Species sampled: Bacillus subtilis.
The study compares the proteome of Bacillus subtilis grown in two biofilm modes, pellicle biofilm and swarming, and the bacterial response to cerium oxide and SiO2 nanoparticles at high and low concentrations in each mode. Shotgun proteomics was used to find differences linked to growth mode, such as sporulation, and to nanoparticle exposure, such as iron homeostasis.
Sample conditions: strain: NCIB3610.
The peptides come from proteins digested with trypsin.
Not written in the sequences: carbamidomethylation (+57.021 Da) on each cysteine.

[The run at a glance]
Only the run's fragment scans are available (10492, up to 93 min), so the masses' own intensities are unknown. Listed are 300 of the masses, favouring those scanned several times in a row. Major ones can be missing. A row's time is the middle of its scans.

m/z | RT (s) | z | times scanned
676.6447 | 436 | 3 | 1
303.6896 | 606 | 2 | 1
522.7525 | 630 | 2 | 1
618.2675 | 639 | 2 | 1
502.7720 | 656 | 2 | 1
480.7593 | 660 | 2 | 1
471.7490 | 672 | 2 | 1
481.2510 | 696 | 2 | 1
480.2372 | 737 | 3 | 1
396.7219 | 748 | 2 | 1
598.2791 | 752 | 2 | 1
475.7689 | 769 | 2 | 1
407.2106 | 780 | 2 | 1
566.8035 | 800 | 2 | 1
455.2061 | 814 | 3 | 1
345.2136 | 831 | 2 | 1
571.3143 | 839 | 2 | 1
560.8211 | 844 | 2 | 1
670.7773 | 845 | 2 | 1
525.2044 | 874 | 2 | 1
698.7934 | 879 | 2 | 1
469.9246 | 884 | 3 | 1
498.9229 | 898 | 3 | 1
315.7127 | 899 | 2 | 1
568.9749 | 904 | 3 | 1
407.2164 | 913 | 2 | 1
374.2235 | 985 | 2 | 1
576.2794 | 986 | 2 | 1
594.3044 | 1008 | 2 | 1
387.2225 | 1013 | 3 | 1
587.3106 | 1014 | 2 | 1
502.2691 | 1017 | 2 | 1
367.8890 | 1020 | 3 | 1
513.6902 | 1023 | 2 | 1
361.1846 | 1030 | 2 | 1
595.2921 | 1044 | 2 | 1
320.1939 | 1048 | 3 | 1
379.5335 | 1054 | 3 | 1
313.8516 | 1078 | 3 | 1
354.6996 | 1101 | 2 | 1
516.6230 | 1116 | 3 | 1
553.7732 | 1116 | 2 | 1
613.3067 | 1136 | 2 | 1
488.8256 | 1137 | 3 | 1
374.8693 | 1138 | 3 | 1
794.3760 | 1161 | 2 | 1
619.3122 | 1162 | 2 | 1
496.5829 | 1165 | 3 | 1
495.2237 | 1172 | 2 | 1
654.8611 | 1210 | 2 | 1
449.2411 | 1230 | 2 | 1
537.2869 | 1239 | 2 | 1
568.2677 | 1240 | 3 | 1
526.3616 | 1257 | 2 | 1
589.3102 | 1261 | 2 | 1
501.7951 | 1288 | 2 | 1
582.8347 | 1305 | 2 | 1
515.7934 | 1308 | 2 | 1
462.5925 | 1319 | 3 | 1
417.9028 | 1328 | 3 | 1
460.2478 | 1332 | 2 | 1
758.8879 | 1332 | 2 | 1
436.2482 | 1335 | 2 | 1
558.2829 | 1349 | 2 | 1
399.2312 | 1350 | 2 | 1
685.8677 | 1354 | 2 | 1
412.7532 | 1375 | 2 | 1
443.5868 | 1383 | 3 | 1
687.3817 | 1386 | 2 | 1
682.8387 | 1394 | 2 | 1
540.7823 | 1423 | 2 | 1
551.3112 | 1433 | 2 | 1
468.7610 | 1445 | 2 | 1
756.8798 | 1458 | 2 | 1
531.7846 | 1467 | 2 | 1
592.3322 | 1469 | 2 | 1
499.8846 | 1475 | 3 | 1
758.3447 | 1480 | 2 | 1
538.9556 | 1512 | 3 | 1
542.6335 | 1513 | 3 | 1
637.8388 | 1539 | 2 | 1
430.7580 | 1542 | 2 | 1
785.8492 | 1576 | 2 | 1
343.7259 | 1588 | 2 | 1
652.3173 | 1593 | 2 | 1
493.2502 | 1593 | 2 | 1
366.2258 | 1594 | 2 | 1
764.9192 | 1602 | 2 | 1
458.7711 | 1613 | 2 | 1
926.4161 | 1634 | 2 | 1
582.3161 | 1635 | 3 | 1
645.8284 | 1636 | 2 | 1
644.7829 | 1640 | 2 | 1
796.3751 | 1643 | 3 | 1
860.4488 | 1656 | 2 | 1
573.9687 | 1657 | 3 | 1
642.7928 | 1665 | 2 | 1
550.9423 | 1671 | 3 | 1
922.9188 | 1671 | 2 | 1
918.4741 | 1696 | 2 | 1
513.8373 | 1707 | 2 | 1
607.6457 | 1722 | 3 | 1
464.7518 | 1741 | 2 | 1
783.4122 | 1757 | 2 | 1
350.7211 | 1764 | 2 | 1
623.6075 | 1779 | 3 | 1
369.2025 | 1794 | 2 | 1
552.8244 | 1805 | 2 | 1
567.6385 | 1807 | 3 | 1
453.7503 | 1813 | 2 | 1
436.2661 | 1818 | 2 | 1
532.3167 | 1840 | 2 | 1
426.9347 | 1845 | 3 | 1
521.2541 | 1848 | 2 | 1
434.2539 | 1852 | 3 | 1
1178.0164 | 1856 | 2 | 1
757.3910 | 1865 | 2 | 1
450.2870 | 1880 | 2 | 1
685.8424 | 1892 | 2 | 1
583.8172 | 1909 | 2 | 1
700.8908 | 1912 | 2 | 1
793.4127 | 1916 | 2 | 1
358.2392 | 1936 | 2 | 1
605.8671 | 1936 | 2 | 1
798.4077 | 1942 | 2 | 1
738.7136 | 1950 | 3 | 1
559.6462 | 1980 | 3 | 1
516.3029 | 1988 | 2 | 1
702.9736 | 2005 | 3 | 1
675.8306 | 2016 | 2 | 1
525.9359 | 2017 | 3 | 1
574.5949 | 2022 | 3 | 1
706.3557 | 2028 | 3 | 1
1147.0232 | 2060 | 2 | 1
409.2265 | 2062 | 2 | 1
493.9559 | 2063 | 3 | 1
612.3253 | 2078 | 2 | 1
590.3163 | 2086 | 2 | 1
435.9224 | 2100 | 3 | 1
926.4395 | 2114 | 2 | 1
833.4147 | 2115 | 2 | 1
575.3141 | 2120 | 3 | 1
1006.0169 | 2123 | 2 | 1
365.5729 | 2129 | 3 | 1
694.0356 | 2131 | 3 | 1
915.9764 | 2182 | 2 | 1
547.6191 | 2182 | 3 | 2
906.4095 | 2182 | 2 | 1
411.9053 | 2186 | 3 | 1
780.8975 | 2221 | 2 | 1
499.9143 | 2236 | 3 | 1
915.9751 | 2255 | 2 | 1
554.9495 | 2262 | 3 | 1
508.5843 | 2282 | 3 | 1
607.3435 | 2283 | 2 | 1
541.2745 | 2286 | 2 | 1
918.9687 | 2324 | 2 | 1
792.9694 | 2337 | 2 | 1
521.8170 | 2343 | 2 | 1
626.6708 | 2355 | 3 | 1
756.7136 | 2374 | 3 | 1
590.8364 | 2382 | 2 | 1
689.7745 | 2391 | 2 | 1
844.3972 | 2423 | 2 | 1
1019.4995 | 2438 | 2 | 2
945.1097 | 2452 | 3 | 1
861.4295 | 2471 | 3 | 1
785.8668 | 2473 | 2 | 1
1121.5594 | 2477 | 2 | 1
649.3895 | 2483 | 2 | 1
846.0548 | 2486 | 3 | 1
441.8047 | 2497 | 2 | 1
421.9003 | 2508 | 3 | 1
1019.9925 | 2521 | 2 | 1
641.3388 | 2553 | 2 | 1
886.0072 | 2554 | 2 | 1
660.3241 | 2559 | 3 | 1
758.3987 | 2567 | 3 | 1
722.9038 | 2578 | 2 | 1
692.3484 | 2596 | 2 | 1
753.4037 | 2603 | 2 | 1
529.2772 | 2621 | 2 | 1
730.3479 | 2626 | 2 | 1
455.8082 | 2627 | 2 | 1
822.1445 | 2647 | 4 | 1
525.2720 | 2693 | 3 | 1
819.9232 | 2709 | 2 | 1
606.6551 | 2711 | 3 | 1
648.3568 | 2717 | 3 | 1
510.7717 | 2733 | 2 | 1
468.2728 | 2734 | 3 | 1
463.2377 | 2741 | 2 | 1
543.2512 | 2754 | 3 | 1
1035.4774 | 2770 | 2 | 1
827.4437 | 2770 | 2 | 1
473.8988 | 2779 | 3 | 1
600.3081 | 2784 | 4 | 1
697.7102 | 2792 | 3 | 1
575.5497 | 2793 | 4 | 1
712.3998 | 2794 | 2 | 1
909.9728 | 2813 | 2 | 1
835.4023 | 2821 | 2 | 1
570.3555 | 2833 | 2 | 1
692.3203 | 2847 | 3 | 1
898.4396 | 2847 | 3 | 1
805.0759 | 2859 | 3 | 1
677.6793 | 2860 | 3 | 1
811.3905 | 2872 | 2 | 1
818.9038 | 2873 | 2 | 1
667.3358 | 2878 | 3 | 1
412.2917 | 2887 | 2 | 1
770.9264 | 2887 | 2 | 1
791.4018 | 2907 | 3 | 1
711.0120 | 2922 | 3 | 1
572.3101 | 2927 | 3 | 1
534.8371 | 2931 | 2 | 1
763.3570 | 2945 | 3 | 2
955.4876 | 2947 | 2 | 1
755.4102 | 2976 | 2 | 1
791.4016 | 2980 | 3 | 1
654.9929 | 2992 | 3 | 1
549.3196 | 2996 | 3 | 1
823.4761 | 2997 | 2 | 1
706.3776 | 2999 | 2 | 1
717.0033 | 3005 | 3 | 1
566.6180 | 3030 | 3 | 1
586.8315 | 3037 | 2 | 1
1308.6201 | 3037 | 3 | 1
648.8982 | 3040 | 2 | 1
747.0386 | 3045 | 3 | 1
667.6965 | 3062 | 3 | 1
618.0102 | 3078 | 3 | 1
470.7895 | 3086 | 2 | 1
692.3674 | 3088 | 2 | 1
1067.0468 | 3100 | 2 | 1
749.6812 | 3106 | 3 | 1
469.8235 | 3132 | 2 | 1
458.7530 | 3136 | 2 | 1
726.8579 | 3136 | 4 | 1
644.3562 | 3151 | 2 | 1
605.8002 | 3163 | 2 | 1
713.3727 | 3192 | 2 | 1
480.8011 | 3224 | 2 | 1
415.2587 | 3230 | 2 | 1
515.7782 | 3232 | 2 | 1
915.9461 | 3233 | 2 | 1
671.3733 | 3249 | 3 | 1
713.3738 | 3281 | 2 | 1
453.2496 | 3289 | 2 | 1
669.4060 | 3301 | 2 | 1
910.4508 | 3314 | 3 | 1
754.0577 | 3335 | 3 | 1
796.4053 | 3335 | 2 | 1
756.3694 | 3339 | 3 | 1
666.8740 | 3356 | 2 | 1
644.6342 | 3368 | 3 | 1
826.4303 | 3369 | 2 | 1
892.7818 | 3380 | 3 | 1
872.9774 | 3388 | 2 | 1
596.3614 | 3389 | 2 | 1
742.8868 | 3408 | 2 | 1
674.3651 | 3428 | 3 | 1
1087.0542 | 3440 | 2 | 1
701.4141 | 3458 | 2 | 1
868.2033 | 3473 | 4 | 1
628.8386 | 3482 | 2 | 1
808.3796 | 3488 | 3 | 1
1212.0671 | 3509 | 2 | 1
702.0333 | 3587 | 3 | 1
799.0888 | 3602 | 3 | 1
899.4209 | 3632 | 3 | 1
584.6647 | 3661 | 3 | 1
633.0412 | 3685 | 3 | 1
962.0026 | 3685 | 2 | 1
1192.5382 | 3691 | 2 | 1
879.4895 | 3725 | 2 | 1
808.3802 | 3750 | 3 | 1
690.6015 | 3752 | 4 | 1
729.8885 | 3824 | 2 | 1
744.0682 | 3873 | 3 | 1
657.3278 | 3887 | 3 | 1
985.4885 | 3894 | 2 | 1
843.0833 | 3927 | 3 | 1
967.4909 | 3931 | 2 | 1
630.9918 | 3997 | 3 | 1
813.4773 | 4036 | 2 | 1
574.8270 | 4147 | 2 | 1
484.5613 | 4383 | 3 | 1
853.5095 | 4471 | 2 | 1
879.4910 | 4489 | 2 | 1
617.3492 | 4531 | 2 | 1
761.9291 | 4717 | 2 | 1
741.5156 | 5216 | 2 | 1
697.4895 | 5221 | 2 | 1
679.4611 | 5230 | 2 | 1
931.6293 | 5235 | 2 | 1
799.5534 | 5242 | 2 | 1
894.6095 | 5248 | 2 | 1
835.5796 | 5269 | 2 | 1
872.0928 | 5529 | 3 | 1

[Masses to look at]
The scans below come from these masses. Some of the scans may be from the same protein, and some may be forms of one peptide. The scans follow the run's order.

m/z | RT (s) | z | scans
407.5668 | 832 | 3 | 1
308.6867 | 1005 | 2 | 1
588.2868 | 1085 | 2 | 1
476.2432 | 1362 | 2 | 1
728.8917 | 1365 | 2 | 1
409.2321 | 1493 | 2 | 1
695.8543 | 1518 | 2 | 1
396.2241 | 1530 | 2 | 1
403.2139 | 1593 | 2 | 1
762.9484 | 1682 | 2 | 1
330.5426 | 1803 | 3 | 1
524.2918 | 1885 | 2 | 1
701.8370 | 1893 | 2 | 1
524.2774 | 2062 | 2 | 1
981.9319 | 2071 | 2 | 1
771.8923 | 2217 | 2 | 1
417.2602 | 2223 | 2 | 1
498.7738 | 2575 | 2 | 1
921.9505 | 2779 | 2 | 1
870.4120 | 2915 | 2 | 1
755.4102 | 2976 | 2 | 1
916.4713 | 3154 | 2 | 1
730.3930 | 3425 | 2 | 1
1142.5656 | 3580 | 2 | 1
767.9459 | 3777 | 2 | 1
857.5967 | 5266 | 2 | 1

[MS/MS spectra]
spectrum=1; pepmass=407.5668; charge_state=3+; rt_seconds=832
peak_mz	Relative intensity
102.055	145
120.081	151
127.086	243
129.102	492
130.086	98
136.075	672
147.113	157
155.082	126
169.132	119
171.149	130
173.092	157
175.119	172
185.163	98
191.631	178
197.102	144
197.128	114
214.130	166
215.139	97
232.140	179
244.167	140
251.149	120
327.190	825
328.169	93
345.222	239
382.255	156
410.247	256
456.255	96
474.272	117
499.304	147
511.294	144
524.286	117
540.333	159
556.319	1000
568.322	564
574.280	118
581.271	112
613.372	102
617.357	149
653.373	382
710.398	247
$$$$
Explained peaks: 127.086 is int. GP-CO, 155.082 is int. GP, 169.132 is int. PV-CO, 197.102 is b2-NH3, 197.128 is int. PV, 214.130 is b2, 327.190 is y6++, 382.255 is a4, 410.247 is b4, 499.304 is y4, 511.294 is b5, 556.319 is y5, 568.322 is b6, 653.373 is y6, 710.398 is y7
Candidates, best first: {"GRPVTGPGNRPL": "confident, 99%"}

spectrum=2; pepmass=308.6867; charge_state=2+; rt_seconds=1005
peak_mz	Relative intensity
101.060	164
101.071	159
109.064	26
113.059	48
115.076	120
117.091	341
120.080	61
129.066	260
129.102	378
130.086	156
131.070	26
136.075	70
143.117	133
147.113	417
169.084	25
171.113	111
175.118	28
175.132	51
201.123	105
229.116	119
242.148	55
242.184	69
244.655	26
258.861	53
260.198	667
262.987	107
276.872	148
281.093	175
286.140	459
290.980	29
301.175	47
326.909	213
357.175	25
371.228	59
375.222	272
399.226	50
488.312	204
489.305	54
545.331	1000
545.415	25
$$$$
Explained peaks: 101.071 is a2, 129.066 is b2, 242.148 is b3, 371.228 is int. GITV, 375.222 is y4, 488.312 is y5, 545.331 is y6
Candidates, best first: {"AGITVGV": "leaning, 75%"}

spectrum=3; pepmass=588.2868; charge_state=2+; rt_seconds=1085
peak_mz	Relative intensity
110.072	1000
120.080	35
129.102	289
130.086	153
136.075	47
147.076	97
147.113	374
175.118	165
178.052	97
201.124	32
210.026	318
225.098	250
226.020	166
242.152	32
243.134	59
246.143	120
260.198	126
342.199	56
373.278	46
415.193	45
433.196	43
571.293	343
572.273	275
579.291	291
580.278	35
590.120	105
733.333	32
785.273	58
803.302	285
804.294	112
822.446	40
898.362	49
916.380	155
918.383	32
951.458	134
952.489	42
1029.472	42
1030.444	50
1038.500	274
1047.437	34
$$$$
Explained peaks: 110.072 is immonium H, 129.102 is y1-H2O, 130.086 is y1-NH3, 136.075 is immonium Y, 147.113 is y1, 225.098 is b2, 260.198 is y2, 373.278 is y3, 579.291 is precursor-H2O++, 785.273 is b7-H2O, 803.302 is b7, 822.446 is y7, 898.362 is b8-H2O, 916.380 is b8, 1029.472 is b9, 1038.500 is y9
Candidates, best first: {"HSEYGNDLLK": "confident, 99%"}

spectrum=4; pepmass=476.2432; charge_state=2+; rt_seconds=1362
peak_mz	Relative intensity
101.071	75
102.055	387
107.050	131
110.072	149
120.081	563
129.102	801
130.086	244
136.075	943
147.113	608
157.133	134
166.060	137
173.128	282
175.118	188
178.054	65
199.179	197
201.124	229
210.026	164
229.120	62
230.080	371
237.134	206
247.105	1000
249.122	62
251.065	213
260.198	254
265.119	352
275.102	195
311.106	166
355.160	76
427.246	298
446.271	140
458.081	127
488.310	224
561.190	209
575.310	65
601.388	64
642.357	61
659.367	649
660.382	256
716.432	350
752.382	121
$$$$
Explained peaks: 102.055 is a1, 129.102 is y1-H2O, 130.086 is y1-NH3, 136.075 is immonium Y, 147.113 is y1, 260.198 is y2, 265.119 is a2, 275.102 is b2-H2O, 488.310 is y4, 561.190 is b5-H2O, 642.357 is y6-NH3, 659.367 is y6
Candidates, best first: {"EYGNDLLK": "confident, 99%"}

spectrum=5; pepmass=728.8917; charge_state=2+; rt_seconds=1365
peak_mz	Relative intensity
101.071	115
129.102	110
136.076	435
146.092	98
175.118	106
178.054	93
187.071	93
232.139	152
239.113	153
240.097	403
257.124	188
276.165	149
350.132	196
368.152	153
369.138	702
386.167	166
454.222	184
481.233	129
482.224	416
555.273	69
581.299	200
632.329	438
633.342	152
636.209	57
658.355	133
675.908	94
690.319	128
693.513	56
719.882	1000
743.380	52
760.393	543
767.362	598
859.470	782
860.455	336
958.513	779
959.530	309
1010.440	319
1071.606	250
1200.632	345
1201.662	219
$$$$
Explained peaks: 101.071 is a1, 175.118 is y1, 239.113 is b2-H2O, 240.097 is b2-NH3, 257.124 is b2, 276.165 is y2, 368.152 is b3-H2O, 369.138 is b3-NH3, 386.167 is b3, 481.233 is b4-H2O, 482.224 is b4-NH3, 581.299 is b5-NH3, 632.329 is y6, 719.882 is precursor-H2O++, 743.380 is y7-NH3, 760.393 is y7, 859.470 is y8, 958.513 is y9, 1071.606 is y10, 1200.632 is y11
Candidates, best first: {"QQEIVVQGAVETR": "confident, 99%"}

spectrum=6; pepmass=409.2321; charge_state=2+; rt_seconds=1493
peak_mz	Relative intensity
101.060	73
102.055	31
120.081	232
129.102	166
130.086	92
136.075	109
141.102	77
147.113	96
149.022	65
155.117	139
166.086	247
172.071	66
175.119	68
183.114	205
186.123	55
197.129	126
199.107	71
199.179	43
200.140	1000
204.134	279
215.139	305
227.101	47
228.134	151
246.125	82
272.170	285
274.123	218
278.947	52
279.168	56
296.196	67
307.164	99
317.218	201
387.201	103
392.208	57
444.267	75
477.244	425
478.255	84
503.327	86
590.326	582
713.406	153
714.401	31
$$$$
Explained peaks: 129.102 is y1-H2O, 130.086 is y1-NH3, 147.113 is y1, 186.123 is y2-H2O, 200.140 is a2, 204.134 is y2, 228.134 is b2, 246.125 is int. IC-CO, 274.123 is int. IC, 317.218 is y3, 477.244 is y4, 590.326 is y5
Candidates, best first: {"NIICIGK": "confident, 99%"}

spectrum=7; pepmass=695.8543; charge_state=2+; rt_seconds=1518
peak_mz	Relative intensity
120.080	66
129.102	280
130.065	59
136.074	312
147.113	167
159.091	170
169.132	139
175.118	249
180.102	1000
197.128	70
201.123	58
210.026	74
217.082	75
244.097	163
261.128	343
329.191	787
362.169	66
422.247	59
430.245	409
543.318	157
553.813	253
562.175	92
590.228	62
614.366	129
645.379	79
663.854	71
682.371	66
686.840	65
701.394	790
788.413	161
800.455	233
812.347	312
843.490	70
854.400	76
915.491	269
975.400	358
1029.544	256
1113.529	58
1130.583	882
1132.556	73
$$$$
Explained peaks: 175.118 is y1, 197.128 is b2-CH4SO, 261.128 is b2, 329.191 is y3, 362.169 is b3, 430.245 is y4, 543.318 is y5, 614.366 is y6, 663.854 is precursor-CH4SO++, 686.840 is precursor-H2O++, 701.394 is y7, 800.455 is y8, 915.491 is y9, 1029.544 is y10, 1130.583 is y11
Candidates, best first: {"LM(+15.99)TNDVSALTPGR": "confident, 99%"}

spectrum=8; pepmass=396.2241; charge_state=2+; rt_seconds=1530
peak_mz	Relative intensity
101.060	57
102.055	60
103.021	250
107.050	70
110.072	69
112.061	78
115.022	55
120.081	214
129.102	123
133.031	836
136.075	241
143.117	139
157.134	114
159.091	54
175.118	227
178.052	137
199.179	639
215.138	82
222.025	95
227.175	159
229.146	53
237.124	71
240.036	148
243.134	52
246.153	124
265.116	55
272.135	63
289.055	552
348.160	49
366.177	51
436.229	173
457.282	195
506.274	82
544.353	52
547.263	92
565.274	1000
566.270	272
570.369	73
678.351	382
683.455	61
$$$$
Explained peaks: 102.055 is immonium E, 120.081 is immonium F, 175.118 is y1, 199.179 is a2, 227.175 is b2, 547.263 is y5-H2O, 565.274 is y5, 678.351 is y6
Candidates, best first: {"ILFGGER": "doubtful, 30%"}

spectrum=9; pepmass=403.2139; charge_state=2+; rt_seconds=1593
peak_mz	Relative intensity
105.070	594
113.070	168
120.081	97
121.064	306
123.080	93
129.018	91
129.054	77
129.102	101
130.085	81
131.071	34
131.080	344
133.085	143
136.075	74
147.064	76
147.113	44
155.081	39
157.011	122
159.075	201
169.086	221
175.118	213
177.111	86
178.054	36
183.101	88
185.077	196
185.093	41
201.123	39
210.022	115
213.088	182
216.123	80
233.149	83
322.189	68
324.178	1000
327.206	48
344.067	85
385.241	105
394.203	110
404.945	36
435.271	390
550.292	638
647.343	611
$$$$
Explained peaks: 120.081 is immonium F, 131.080 is a2, 159.075 is b2, 175.118 is y1, 322.189 is y2, 324.178 is y5++, 394.203 is precursor-H2O++, 435.271 is y3, 550.292 is y4, 647.343 is y5
Candidates, best first: {"GTPDLFR": "confident, 98%"}

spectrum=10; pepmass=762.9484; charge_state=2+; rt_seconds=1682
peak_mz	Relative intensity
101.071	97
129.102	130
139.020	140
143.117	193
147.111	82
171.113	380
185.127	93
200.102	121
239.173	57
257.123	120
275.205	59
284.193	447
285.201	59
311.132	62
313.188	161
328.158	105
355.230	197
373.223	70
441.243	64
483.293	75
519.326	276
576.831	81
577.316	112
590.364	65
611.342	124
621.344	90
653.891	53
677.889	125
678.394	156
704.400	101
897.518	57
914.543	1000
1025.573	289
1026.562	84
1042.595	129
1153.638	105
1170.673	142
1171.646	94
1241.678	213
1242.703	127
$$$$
Explained peaks: 101.071 is immonium Q, 129.102 is y1-H2O, 143.117 is a2, 147.111 is y1, 171.113 is b2, 185.127 is int. IA, 200.102 is int. AQ, 257.123 is int. QQ, 275.205 is y2, 284.193 is b3, 328.158 is int. AQQ, 355.230 is b4, 373.223 is int. PFK, 441.243 is int. IAQQ, 483.293 is b5, 519.326 is y4, 577.316 is y10-NH3++, 590.364 is y5, 611.342 is b6, 621.344 is y11++, 677.889 is y12++, 678.394 is y12++ iso1, 704.400 is y6, 897.518 is y8-NH3, 914.543 is y8, 1025.573 is y9-NH3, 1042.595 is y9, 1153.638 is y10-NH3, 1170.673 is y10, 1241.678 is y11
Candidates, best first: {"AVIAQQPINAPFKK": "confident, 99%"}

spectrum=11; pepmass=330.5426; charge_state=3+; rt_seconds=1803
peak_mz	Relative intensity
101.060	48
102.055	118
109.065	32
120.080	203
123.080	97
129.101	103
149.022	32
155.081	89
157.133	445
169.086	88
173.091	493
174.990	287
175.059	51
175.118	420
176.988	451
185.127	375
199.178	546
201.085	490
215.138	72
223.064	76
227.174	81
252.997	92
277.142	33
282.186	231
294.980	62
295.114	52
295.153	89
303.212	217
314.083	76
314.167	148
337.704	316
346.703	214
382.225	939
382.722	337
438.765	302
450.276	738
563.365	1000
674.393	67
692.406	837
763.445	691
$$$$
Explained peaks: 102.055 is immonium E, 120.080 is immonium F, 157.133 is int. IA-CO, 173.091 is int. AE-CO, 175.118 is y1, 185.127 is int. IA, 199.178 is a2, 201.085 is int. AE, 227.174 is b2, 282.186 is y4++, 303.212 is y2, 314.167 is int. IAE, 337.704 is y5-H2O++, 346.703 is y5++, 382.225 is y6++, 438.765 is y7++, 450.276 is y3, 563.365 is y4, 674.393 is y5-H2O, 692.406 is y5, 763.445 is y6
Candidates, best first: {"IIAEIFKR": "confident, 99%"}

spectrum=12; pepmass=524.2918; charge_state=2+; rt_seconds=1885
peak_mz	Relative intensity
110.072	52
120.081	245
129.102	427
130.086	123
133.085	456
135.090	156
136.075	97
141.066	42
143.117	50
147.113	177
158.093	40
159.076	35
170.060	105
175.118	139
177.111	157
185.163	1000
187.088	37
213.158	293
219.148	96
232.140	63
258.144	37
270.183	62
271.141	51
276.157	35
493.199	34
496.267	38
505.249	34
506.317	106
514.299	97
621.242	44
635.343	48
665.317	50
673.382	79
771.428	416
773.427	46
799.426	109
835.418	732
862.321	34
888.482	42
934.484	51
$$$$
Explained peaks: 129.102 is y1-H2O, 130.086 is y1-NH3, 147.113 is y1, 185.163 is a2, 213.158 is b2, 258.144 is y2-H2O, 270.183 is b3, 276.157 is y2, 665.317 is y5, 771.428 is y7-CH4SO, 835.418 is y7, 934.484 is y8
Candidates, best first: {"LVGLEM(+15.99)IEK": "confident, 99%"}

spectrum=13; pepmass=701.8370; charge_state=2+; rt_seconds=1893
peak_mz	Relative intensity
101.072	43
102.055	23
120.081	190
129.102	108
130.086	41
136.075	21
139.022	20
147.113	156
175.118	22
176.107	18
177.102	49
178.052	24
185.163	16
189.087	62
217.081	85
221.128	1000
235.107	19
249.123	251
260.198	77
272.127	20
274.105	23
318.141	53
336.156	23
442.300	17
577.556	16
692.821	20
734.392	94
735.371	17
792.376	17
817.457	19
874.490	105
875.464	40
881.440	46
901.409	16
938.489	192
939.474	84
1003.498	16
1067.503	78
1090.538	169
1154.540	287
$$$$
Explained peaks: 102.055 is immonium E, 120.081 is immonium F, 129.102 is y1-H2O, 130.086 is y1-NH3, 147.113 is y1, 189.087 is int. SE-CO, 217.081 is int. SE, 221.128 is a2, 235.107 is int. FS, 249.123 is b2, 260.198 is y2, 274.105 is int. SEG, 318.141 is b3-H2O, 336.156 is b3, 692.821 is precursor-H2O++, 734.392 is y6, 817.457 is y7-CH4SO, 881.440 is y7, 938.489 is y8, 1067.503 is y9, 1154.540 is y10
Candidates, best first: {"TFSEGFNM(+15.99)NVIK": "confident, 99%"}

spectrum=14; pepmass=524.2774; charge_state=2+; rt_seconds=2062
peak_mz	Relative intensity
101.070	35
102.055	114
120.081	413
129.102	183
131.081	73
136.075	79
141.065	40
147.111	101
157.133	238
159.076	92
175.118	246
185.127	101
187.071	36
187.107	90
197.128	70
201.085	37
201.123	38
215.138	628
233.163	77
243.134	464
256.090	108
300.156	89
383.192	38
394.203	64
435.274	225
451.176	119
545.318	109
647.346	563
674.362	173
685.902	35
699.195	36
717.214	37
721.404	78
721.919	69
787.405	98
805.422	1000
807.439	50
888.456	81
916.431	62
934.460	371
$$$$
Against scan 9, the neutral mass is about 242.13 Da heavier. The peaks in common include that scan's y1, y3 and y5.
Explained peaks: 102.055 is immonium E, 120.081 is immonium F, 131.081 is int. GT-CO, 141.065 is int. GT-H2O, 159.076 is int. GT, 175.118 is y1, 187.071 is int. EG, 215.138 is a2, 243.134 is b2, 300.156 is b3, 383.192 is b4-H2O, 394.203 is y7-H2O++, 435.274 is y3, 647.346 is y5, 787.405 is y7-H2O, 805.422 is y7, 934.460 is y8
Candidates, best first: {"IEGTPDLFR": "confident, 99%"}

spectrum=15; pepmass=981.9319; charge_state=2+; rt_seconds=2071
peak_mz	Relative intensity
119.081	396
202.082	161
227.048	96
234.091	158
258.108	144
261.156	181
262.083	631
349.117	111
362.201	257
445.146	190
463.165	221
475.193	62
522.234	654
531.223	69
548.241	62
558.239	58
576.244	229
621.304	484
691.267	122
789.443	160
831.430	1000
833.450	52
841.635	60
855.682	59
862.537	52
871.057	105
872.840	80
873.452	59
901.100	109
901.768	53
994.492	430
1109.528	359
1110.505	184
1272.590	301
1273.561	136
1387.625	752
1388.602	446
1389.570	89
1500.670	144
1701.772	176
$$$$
Explained peaks: 202.082 is int. SN, 234.091 is a2, 261.156 is y3, 262.083 is b2, 349.117 is b3, 362.201 is y4, 445.146 is b4-H2O, 463.165 is b4, 475.193 is int. CSNI, 522.234 is y5, 558.239 is b5-H2O, 576.244 is b5, 621.304 is y6, 691.267 is b6, 831.430 is y8, 994.492 is y9, 1109.528 is y10, 1272.590 is y11, 1387.625 is y12, 1701.772 is y15
Candidates, best first: {"TCSNIDYDYPIVCTGGK": "confident, 99%"}

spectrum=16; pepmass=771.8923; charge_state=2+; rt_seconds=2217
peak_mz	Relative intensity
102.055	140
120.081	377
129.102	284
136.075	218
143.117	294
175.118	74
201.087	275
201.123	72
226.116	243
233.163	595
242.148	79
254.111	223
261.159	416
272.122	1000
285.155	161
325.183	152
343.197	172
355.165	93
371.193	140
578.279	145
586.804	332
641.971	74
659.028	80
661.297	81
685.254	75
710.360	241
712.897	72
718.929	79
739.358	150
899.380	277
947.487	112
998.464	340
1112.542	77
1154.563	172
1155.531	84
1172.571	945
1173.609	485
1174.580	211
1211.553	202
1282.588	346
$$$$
Explained peaks: 120.081 is immonium F, 129.102 is y1-H2O, 136.075 is immonium Y, 233.163 is a2, 261.159 is b2, 285.155 is int. AGGV, 343.197 is y3-H2O, 739.358 is y6, 899.380 is y7, 998.464 is y8, 1154.563 is y10, 1211.553 is y11, 1282.588 is y12
Candidates, best first: {"LFAGGVVCYTNDVK": "leaning, 75%"}

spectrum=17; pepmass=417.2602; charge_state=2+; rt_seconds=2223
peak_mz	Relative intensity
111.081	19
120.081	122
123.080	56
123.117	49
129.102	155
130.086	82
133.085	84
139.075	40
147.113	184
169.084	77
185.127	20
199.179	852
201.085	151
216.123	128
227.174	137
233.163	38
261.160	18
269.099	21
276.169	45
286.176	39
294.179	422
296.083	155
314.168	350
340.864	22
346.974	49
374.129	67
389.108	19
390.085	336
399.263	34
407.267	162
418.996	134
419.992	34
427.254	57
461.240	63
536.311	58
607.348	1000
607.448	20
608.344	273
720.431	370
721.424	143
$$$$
Relative to scan 11, the neutral mass is about 156.10 Da lighter. The peaks in common include scan 11's b2. Moved by the same mass: scan 11's y2 to 147.113 (y1 here), y3 to 294.179 (y2 here), y4 to 407.267 (y3 here), y5 to 536.311 (y4 here), y6 to 607.348 (y5 here).
Explained peaks: 120.081 is immonium F, 129.102 is y1-H2O, 130.086 is y1-NH3, 147.113 is y1, 185.127 is int. IA, 199.179 is a2, 201.085 is int. AE, 227.174 is b2, 233.163 is int. IF-CO, 261.160 is int. IF, 276.169 is y2-H2O, 294.179 is y2, 399.263 is a4, 407.267 is y3, 427.254 is b4, 461.240 is int. AEIF, 536.311 is y4, 607.348 is y5, 720.431 is y6
Candidates, best first: {"IIAEIFK": "confident, 99%"}

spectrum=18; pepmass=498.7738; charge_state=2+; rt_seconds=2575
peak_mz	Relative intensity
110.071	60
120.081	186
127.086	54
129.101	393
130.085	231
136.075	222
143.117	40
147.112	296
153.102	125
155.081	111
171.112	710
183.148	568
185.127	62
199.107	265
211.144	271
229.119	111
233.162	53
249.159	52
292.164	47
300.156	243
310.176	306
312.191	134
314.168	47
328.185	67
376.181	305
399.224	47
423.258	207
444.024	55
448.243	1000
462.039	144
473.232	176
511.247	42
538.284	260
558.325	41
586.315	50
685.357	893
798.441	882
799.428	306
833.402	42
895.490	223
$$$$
Explained peaks: 120.081 is immonium F, 129.101 is y1-H2O, 130.085 is y1-NH3, 136.075 is immonium Y, 147.112 is y1, 171.112 is a2, 183.148 is int. PL-CO, 199.107 is b2, 211.144 is int. PL, 229.119 is int. DL, 292.164 is y2-H2O, 310.176 is y2, 312.191 is b3, 423.258 is y3, 448.243 is y7++, 538.284 is y4, 685.357 is y5, 798.441 is y6, 895.490 is y7
Candidates, best first: {"TPLFDLYK": "confident, 99%"}

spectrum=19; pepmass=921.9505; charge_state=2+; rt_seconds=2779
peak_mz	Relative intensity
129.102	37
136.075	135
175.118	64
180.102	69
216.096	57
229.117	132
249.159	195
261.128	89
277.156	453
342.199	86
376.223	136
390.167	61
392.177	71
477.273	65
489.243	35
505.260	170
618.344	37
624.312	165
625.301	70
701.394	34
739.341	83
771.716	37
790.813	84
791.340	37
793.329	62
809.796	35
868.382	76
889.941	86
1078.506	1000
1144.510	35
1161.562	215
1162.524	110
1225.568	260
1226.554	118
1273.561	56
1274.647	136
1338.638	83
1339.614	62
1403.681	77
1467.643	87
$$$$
Explained peaks: no assignments
Candidates, best first: not identified

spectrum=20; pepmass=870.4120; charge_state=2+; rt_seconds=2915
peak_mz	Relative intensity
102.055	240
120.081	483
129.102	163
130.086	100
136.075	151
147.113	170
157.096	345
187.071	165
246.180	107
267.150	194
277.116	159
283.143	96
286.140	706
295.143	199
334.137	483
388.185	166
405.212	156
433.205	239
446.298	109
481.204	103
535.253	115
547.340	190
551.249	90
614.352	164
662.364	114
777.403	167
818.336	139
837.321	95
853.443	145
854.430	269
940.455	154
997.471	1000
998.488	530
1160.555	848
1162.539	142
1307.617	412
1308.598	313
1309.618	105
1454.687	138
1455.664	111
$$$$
Explained peaks: 102.055 is immonium E, 120.081 is immonium F, 129.102 is a2, 130.086 is y1-NH3, 136.075 is immonium Y, 147.113 is y1, 157.096 is b2, 187.071 is int. GE, 246.180 is y2, 267.150 is int. FF-CO, 277.116 is int. EF, 286.140 is b3, 295.143 is int. FF, 334.137 is int. GEF, 405.212 is a4, 433.205 is b4, 446.298 is y4, 481.204 is int. GEFF, 547.340 is y5, 662.364 is y6, 777.403 is y7, 940.455 is y8, 997.471 is y9, 1160.555 is y10, 1307.617 is y11, 1454.687 is y12
Candidates, best first: {"VGEFFYGYDDTSLVK": "confident, 99%"}

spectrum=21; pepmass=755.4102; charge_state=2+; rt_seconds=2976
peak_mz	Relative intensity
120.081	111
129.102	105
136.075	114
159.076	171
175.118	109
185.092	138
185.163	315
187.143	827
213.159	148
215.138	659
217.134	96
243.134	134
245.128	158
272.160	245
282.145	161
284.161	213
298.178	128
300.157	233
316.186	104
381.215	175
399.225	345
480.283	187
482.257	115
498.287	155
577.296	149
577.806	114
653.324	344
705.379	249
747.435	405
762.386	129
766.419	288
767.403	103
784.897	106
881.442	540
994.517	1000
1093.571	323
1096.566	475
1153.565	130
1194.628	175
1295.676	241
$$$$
Explained peaks: 120.081 is immonium F, 129.102 is y1-H2O, 185.163 is int. VI-CO, 187.143 is a2, 213.159 is int. VI, 215.138 is b2, 298.178 is b3-H2O, 316.186 is b3, 399.225 is b4-H2O, 482.257 is y4, 498.287 is b5-H2O, 653.324 is y6, 766.419 is y7, 881.442 is y8, 994.517 is y9, 1093.571 is y10, 1194.628 is y11, 1295.676 is y12
Candidates, best first: {"TLTTVIDIGNFSTK": "confident, 99%"}

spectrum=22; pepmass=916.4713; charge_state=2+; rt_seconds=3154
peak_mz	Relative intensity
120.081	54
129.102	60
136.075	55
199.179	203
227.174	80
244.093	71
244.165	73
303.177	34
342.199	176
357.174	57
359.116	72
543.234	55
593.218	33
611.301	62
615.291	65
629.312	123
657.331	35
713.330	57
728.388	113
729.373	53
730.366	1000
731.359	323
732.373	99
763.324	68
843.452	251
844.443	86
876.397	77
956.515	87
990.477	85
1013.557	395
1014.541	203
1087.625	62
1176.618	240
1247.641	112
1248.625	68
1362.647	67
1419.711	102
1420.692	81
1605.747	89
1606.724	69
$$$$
Explained peaks: 136.075 is immonium Y, 199.179 is a2, 227.174 is b2, 244.093 is int. DAG, 303.177 is y3, 342.199 is b3, 357.174 is int. IDAG, 713.330 is y7-NH3, 730.366 is y7, 843.452 is y8, 876.397 is b9, 1013.557 is y10, 1176.618 is y11, 1247.641 is y12, 1419.711 is y14, 1605.747 is y16
Candidates, best first: {"IIDAGDAYGLIPCGLGAR": "confident, 99%"}

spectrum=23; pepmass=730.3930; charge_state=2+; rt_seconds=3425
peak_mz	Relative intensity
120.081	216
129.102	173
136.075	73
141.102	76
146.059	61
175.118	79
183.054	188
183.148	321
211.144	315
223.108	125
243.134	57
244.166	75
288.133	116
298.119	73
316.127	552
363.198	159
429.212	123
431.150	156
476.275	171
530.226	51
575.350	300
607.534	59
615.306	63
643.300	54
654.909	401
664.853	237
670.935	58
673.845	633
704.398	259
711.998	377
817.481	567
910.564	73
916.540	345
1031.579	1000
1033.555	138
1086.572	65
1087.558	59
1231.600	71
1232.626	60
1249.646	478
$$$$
Explained peaks: 175.118 is y1, 183.148 is a2, 211.144 is b2, 243.134 is int. LE, 288.133 is int. PW(+31.99)-CO, 316.127 is int. PW(+31.99), 363.198 is y3, 429.212 is b3, 476.275 is y4, 530.226 is int. PW(+31.99)DV, 575.350 is y5, 643.300 is b5, 664.853 is y11-H2O++, 673.845 is y11++, 704.398 is y6, 817.481 is y7, 916.540 is y8, 1031.579 is y9, 1232.626 is y10-NH3, 1249.646 is y10
Candidates, best first: {"IPW(+31.99)DVLEVISTR": "fairly confident, 90%"}

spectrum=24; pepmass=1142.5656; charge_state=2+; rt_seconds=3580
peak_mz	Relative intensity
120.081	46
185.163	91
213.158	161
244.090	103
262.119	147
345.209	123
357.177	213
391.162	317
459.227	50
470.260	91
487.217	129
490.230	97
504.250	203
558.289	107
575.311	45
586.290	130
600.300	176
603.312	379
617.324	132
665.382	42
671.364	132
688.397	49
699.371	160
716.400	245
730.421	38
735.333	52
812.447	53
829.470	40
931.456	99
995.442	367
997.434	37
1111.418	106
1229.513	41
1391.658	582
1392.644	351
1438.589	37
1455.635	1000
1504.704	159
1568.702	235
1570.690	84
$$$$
Explained peaks: 120.081 is immonium F, 185.163 is a2, 213.158 is b2, 244.090 is int. NE, 345.209 is y3, 470.260 is int. NEIL, 575.311 is a5, 586.290 is b5-NH3, 603.312 is b5, 688.397 is a6, 699.371 is b6-NH3, 716.400 is b6, 735.333 is y6, 812.447 is b7-NH3, 829.470 is b7, 995.442 is y8, 1438.589 is y12-NH3, 1455.635 is y12, 1568.702 is y13
Candidates, best first: {"LVFNEILPESFPYM(+15.99)NEPTK": "fairly confident, 90%"}

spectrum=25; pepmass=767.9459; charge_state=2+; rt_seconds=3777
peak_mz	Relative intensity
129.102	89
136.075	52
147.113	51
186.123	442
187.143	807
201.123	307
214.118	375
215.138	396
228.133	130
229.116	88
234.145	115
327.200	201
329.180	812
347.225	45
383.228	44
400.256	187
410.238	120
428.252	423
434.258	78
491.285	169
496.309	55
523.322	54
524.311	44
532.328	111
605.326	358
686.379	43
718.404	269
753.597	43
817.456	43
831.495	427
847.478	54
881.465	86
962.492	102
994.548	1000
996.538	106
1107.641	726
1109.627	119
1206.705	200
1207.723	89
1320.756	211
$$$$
Explained peaks: 129.102 is y1-H2O, 136.075 is immonium Y, 147.113 is y1, 186.123 is int. NV-CO, 187.143 is a2, 201.123 is int. SI, 214.118 is int. NV, 215.138 is b2, 228.133 is int. LN, 234.145 is y2, 327.200 is int. LNV, 329.180 is b3, 347.225 is y3, 400.256 is a4, 410.238 is b4-H2O, 428.252 is b4, 434.258 is y4, 491.285 is y5, 523.322 is b5-H2O, 524.311 is b5-NH3, 605.326 is y6, 686.379 is b6-H2O, 718.404 is y7, 831.495 is y8, 994.548 is y9, 1107.641 is y10, 1206.705 is y11, 1320.756 is y12
Candidates, best first: {"TLNVLYLINGSISK": "confident, 99%"}

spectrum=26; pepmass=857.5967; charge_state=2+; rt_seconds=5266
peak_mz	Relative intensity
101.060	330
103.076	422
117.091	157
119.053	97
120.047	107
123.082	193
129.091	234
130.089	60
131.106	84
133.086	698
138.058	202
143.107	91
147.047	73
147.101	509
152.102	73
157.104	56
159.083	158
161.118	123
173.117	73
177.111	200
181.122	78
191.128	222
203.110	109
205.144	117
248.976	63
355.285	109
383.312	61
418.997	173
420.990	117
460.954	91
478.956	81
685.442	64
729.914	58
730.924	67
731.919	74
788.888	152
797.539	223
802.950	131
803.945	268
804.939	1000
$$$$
Explained peaks: no assignments
Candidates, best first: no peptide assigned

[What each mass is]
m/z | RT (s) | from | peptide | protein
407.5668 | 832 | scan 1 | GRPVTGPGNRPL | rpoC
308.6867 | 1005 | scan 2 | AGITVGV (uncertain) | rpoC, if the peptide is right
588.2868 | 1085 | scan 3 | HSEYGNDLLK | guaA
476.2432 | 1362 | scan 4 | EYGNDLLK | guaA
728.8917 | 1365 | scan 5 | QQEIVVQGAVETR | rpoC
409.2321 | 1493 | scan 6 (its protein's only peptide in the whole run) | NIICIGK | yisK (rests on one peptide)
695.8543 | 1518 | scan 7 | LM(+15.99)TNDVSALTPGR | gcvT
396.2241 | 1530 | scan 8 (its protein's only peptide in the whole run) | ILFGGER (only a guess) | srfAC, if the peptide is right (rests on one peptide)
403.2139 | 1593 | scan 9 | GTPDLFR | guaA
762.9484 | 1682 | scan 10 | AVIAQQPINAPFKK | rpoC
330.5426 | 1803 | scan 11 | IIAEIFKR | rpoC
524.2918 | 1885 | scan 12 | LVGLEM(+15.99)IEK | gcvT
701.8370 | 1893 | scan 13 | TFSEGFNM(+15.99)NVIK | guaA
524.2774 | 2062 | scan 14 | IEGTPDLFR | guaA
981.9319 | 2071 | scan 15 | TCSNIDYDYPIVCTGGK | Actin-like protein N-terminal domain-containing protein (O52947)
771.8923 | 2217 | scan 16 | LFAGGVVCYTNDVK (uncertain) | cinA, if the peptide is right
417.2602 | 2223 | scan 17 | IIAEIFK | rpoC
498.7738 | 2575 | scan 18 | TPLFDLYK | gcvT
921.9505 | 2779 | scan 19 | unknown | -
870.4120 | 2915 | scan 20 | VGEFFYGYDDTSLVK | cinA
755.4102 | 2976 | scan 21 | TLTTVIDIGNFSTK | Actin-like protein N-terminal domain-containing protein (O52947)
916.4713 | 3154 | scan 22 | IIDAGDAYGLIPCGLGAR | gcvT
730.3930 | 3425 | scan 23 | IPW(+31.99)DVLEVISTR | guaA
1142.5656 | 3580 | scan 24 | LVFNEILPESFPYM(+15.99)NEPTK | rpoC
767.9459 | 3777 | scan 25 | TLNVLYLINGSISK | Actin-like protein N-terminal domain-containing protein (O52947)
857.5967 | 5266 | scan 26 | unknown | -

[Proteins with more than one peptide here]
- Scans 1, 5, 10, 11, 17 and 24: 6 peptides of DNA-directed RNA polymerase subunit beta' (rpoC, P37871). These scans cover residues 302-313, 565-583, 604-617, 623-630 and 988-1000 of its 1199 residues. Scan 2 may belong here too.
- Scans 3, 4, 9, 13, 14 and 23: 6 peptides of GMP synthase [glutamine-hydrolyzing] (guaA, P29727). These scans cover residues 114-122, 177-186, 267-278 and 476-487 of its 513 residues.
- Scans 7, 12, 18 and 22: 4 peptides of Aminomethyltransferase (gcvT, P54378). These scans cover residues 5-12, 69-81, 211-228 and 285-293 of its 362 residues.
- Scans 15, 21 and 25: 3 peptides of Actin-like protein N-terminal domain-containing protein (B4U62_22515, O52947). These scans cover residues 2-15, 173-186 and 211-227 of its 275 residues.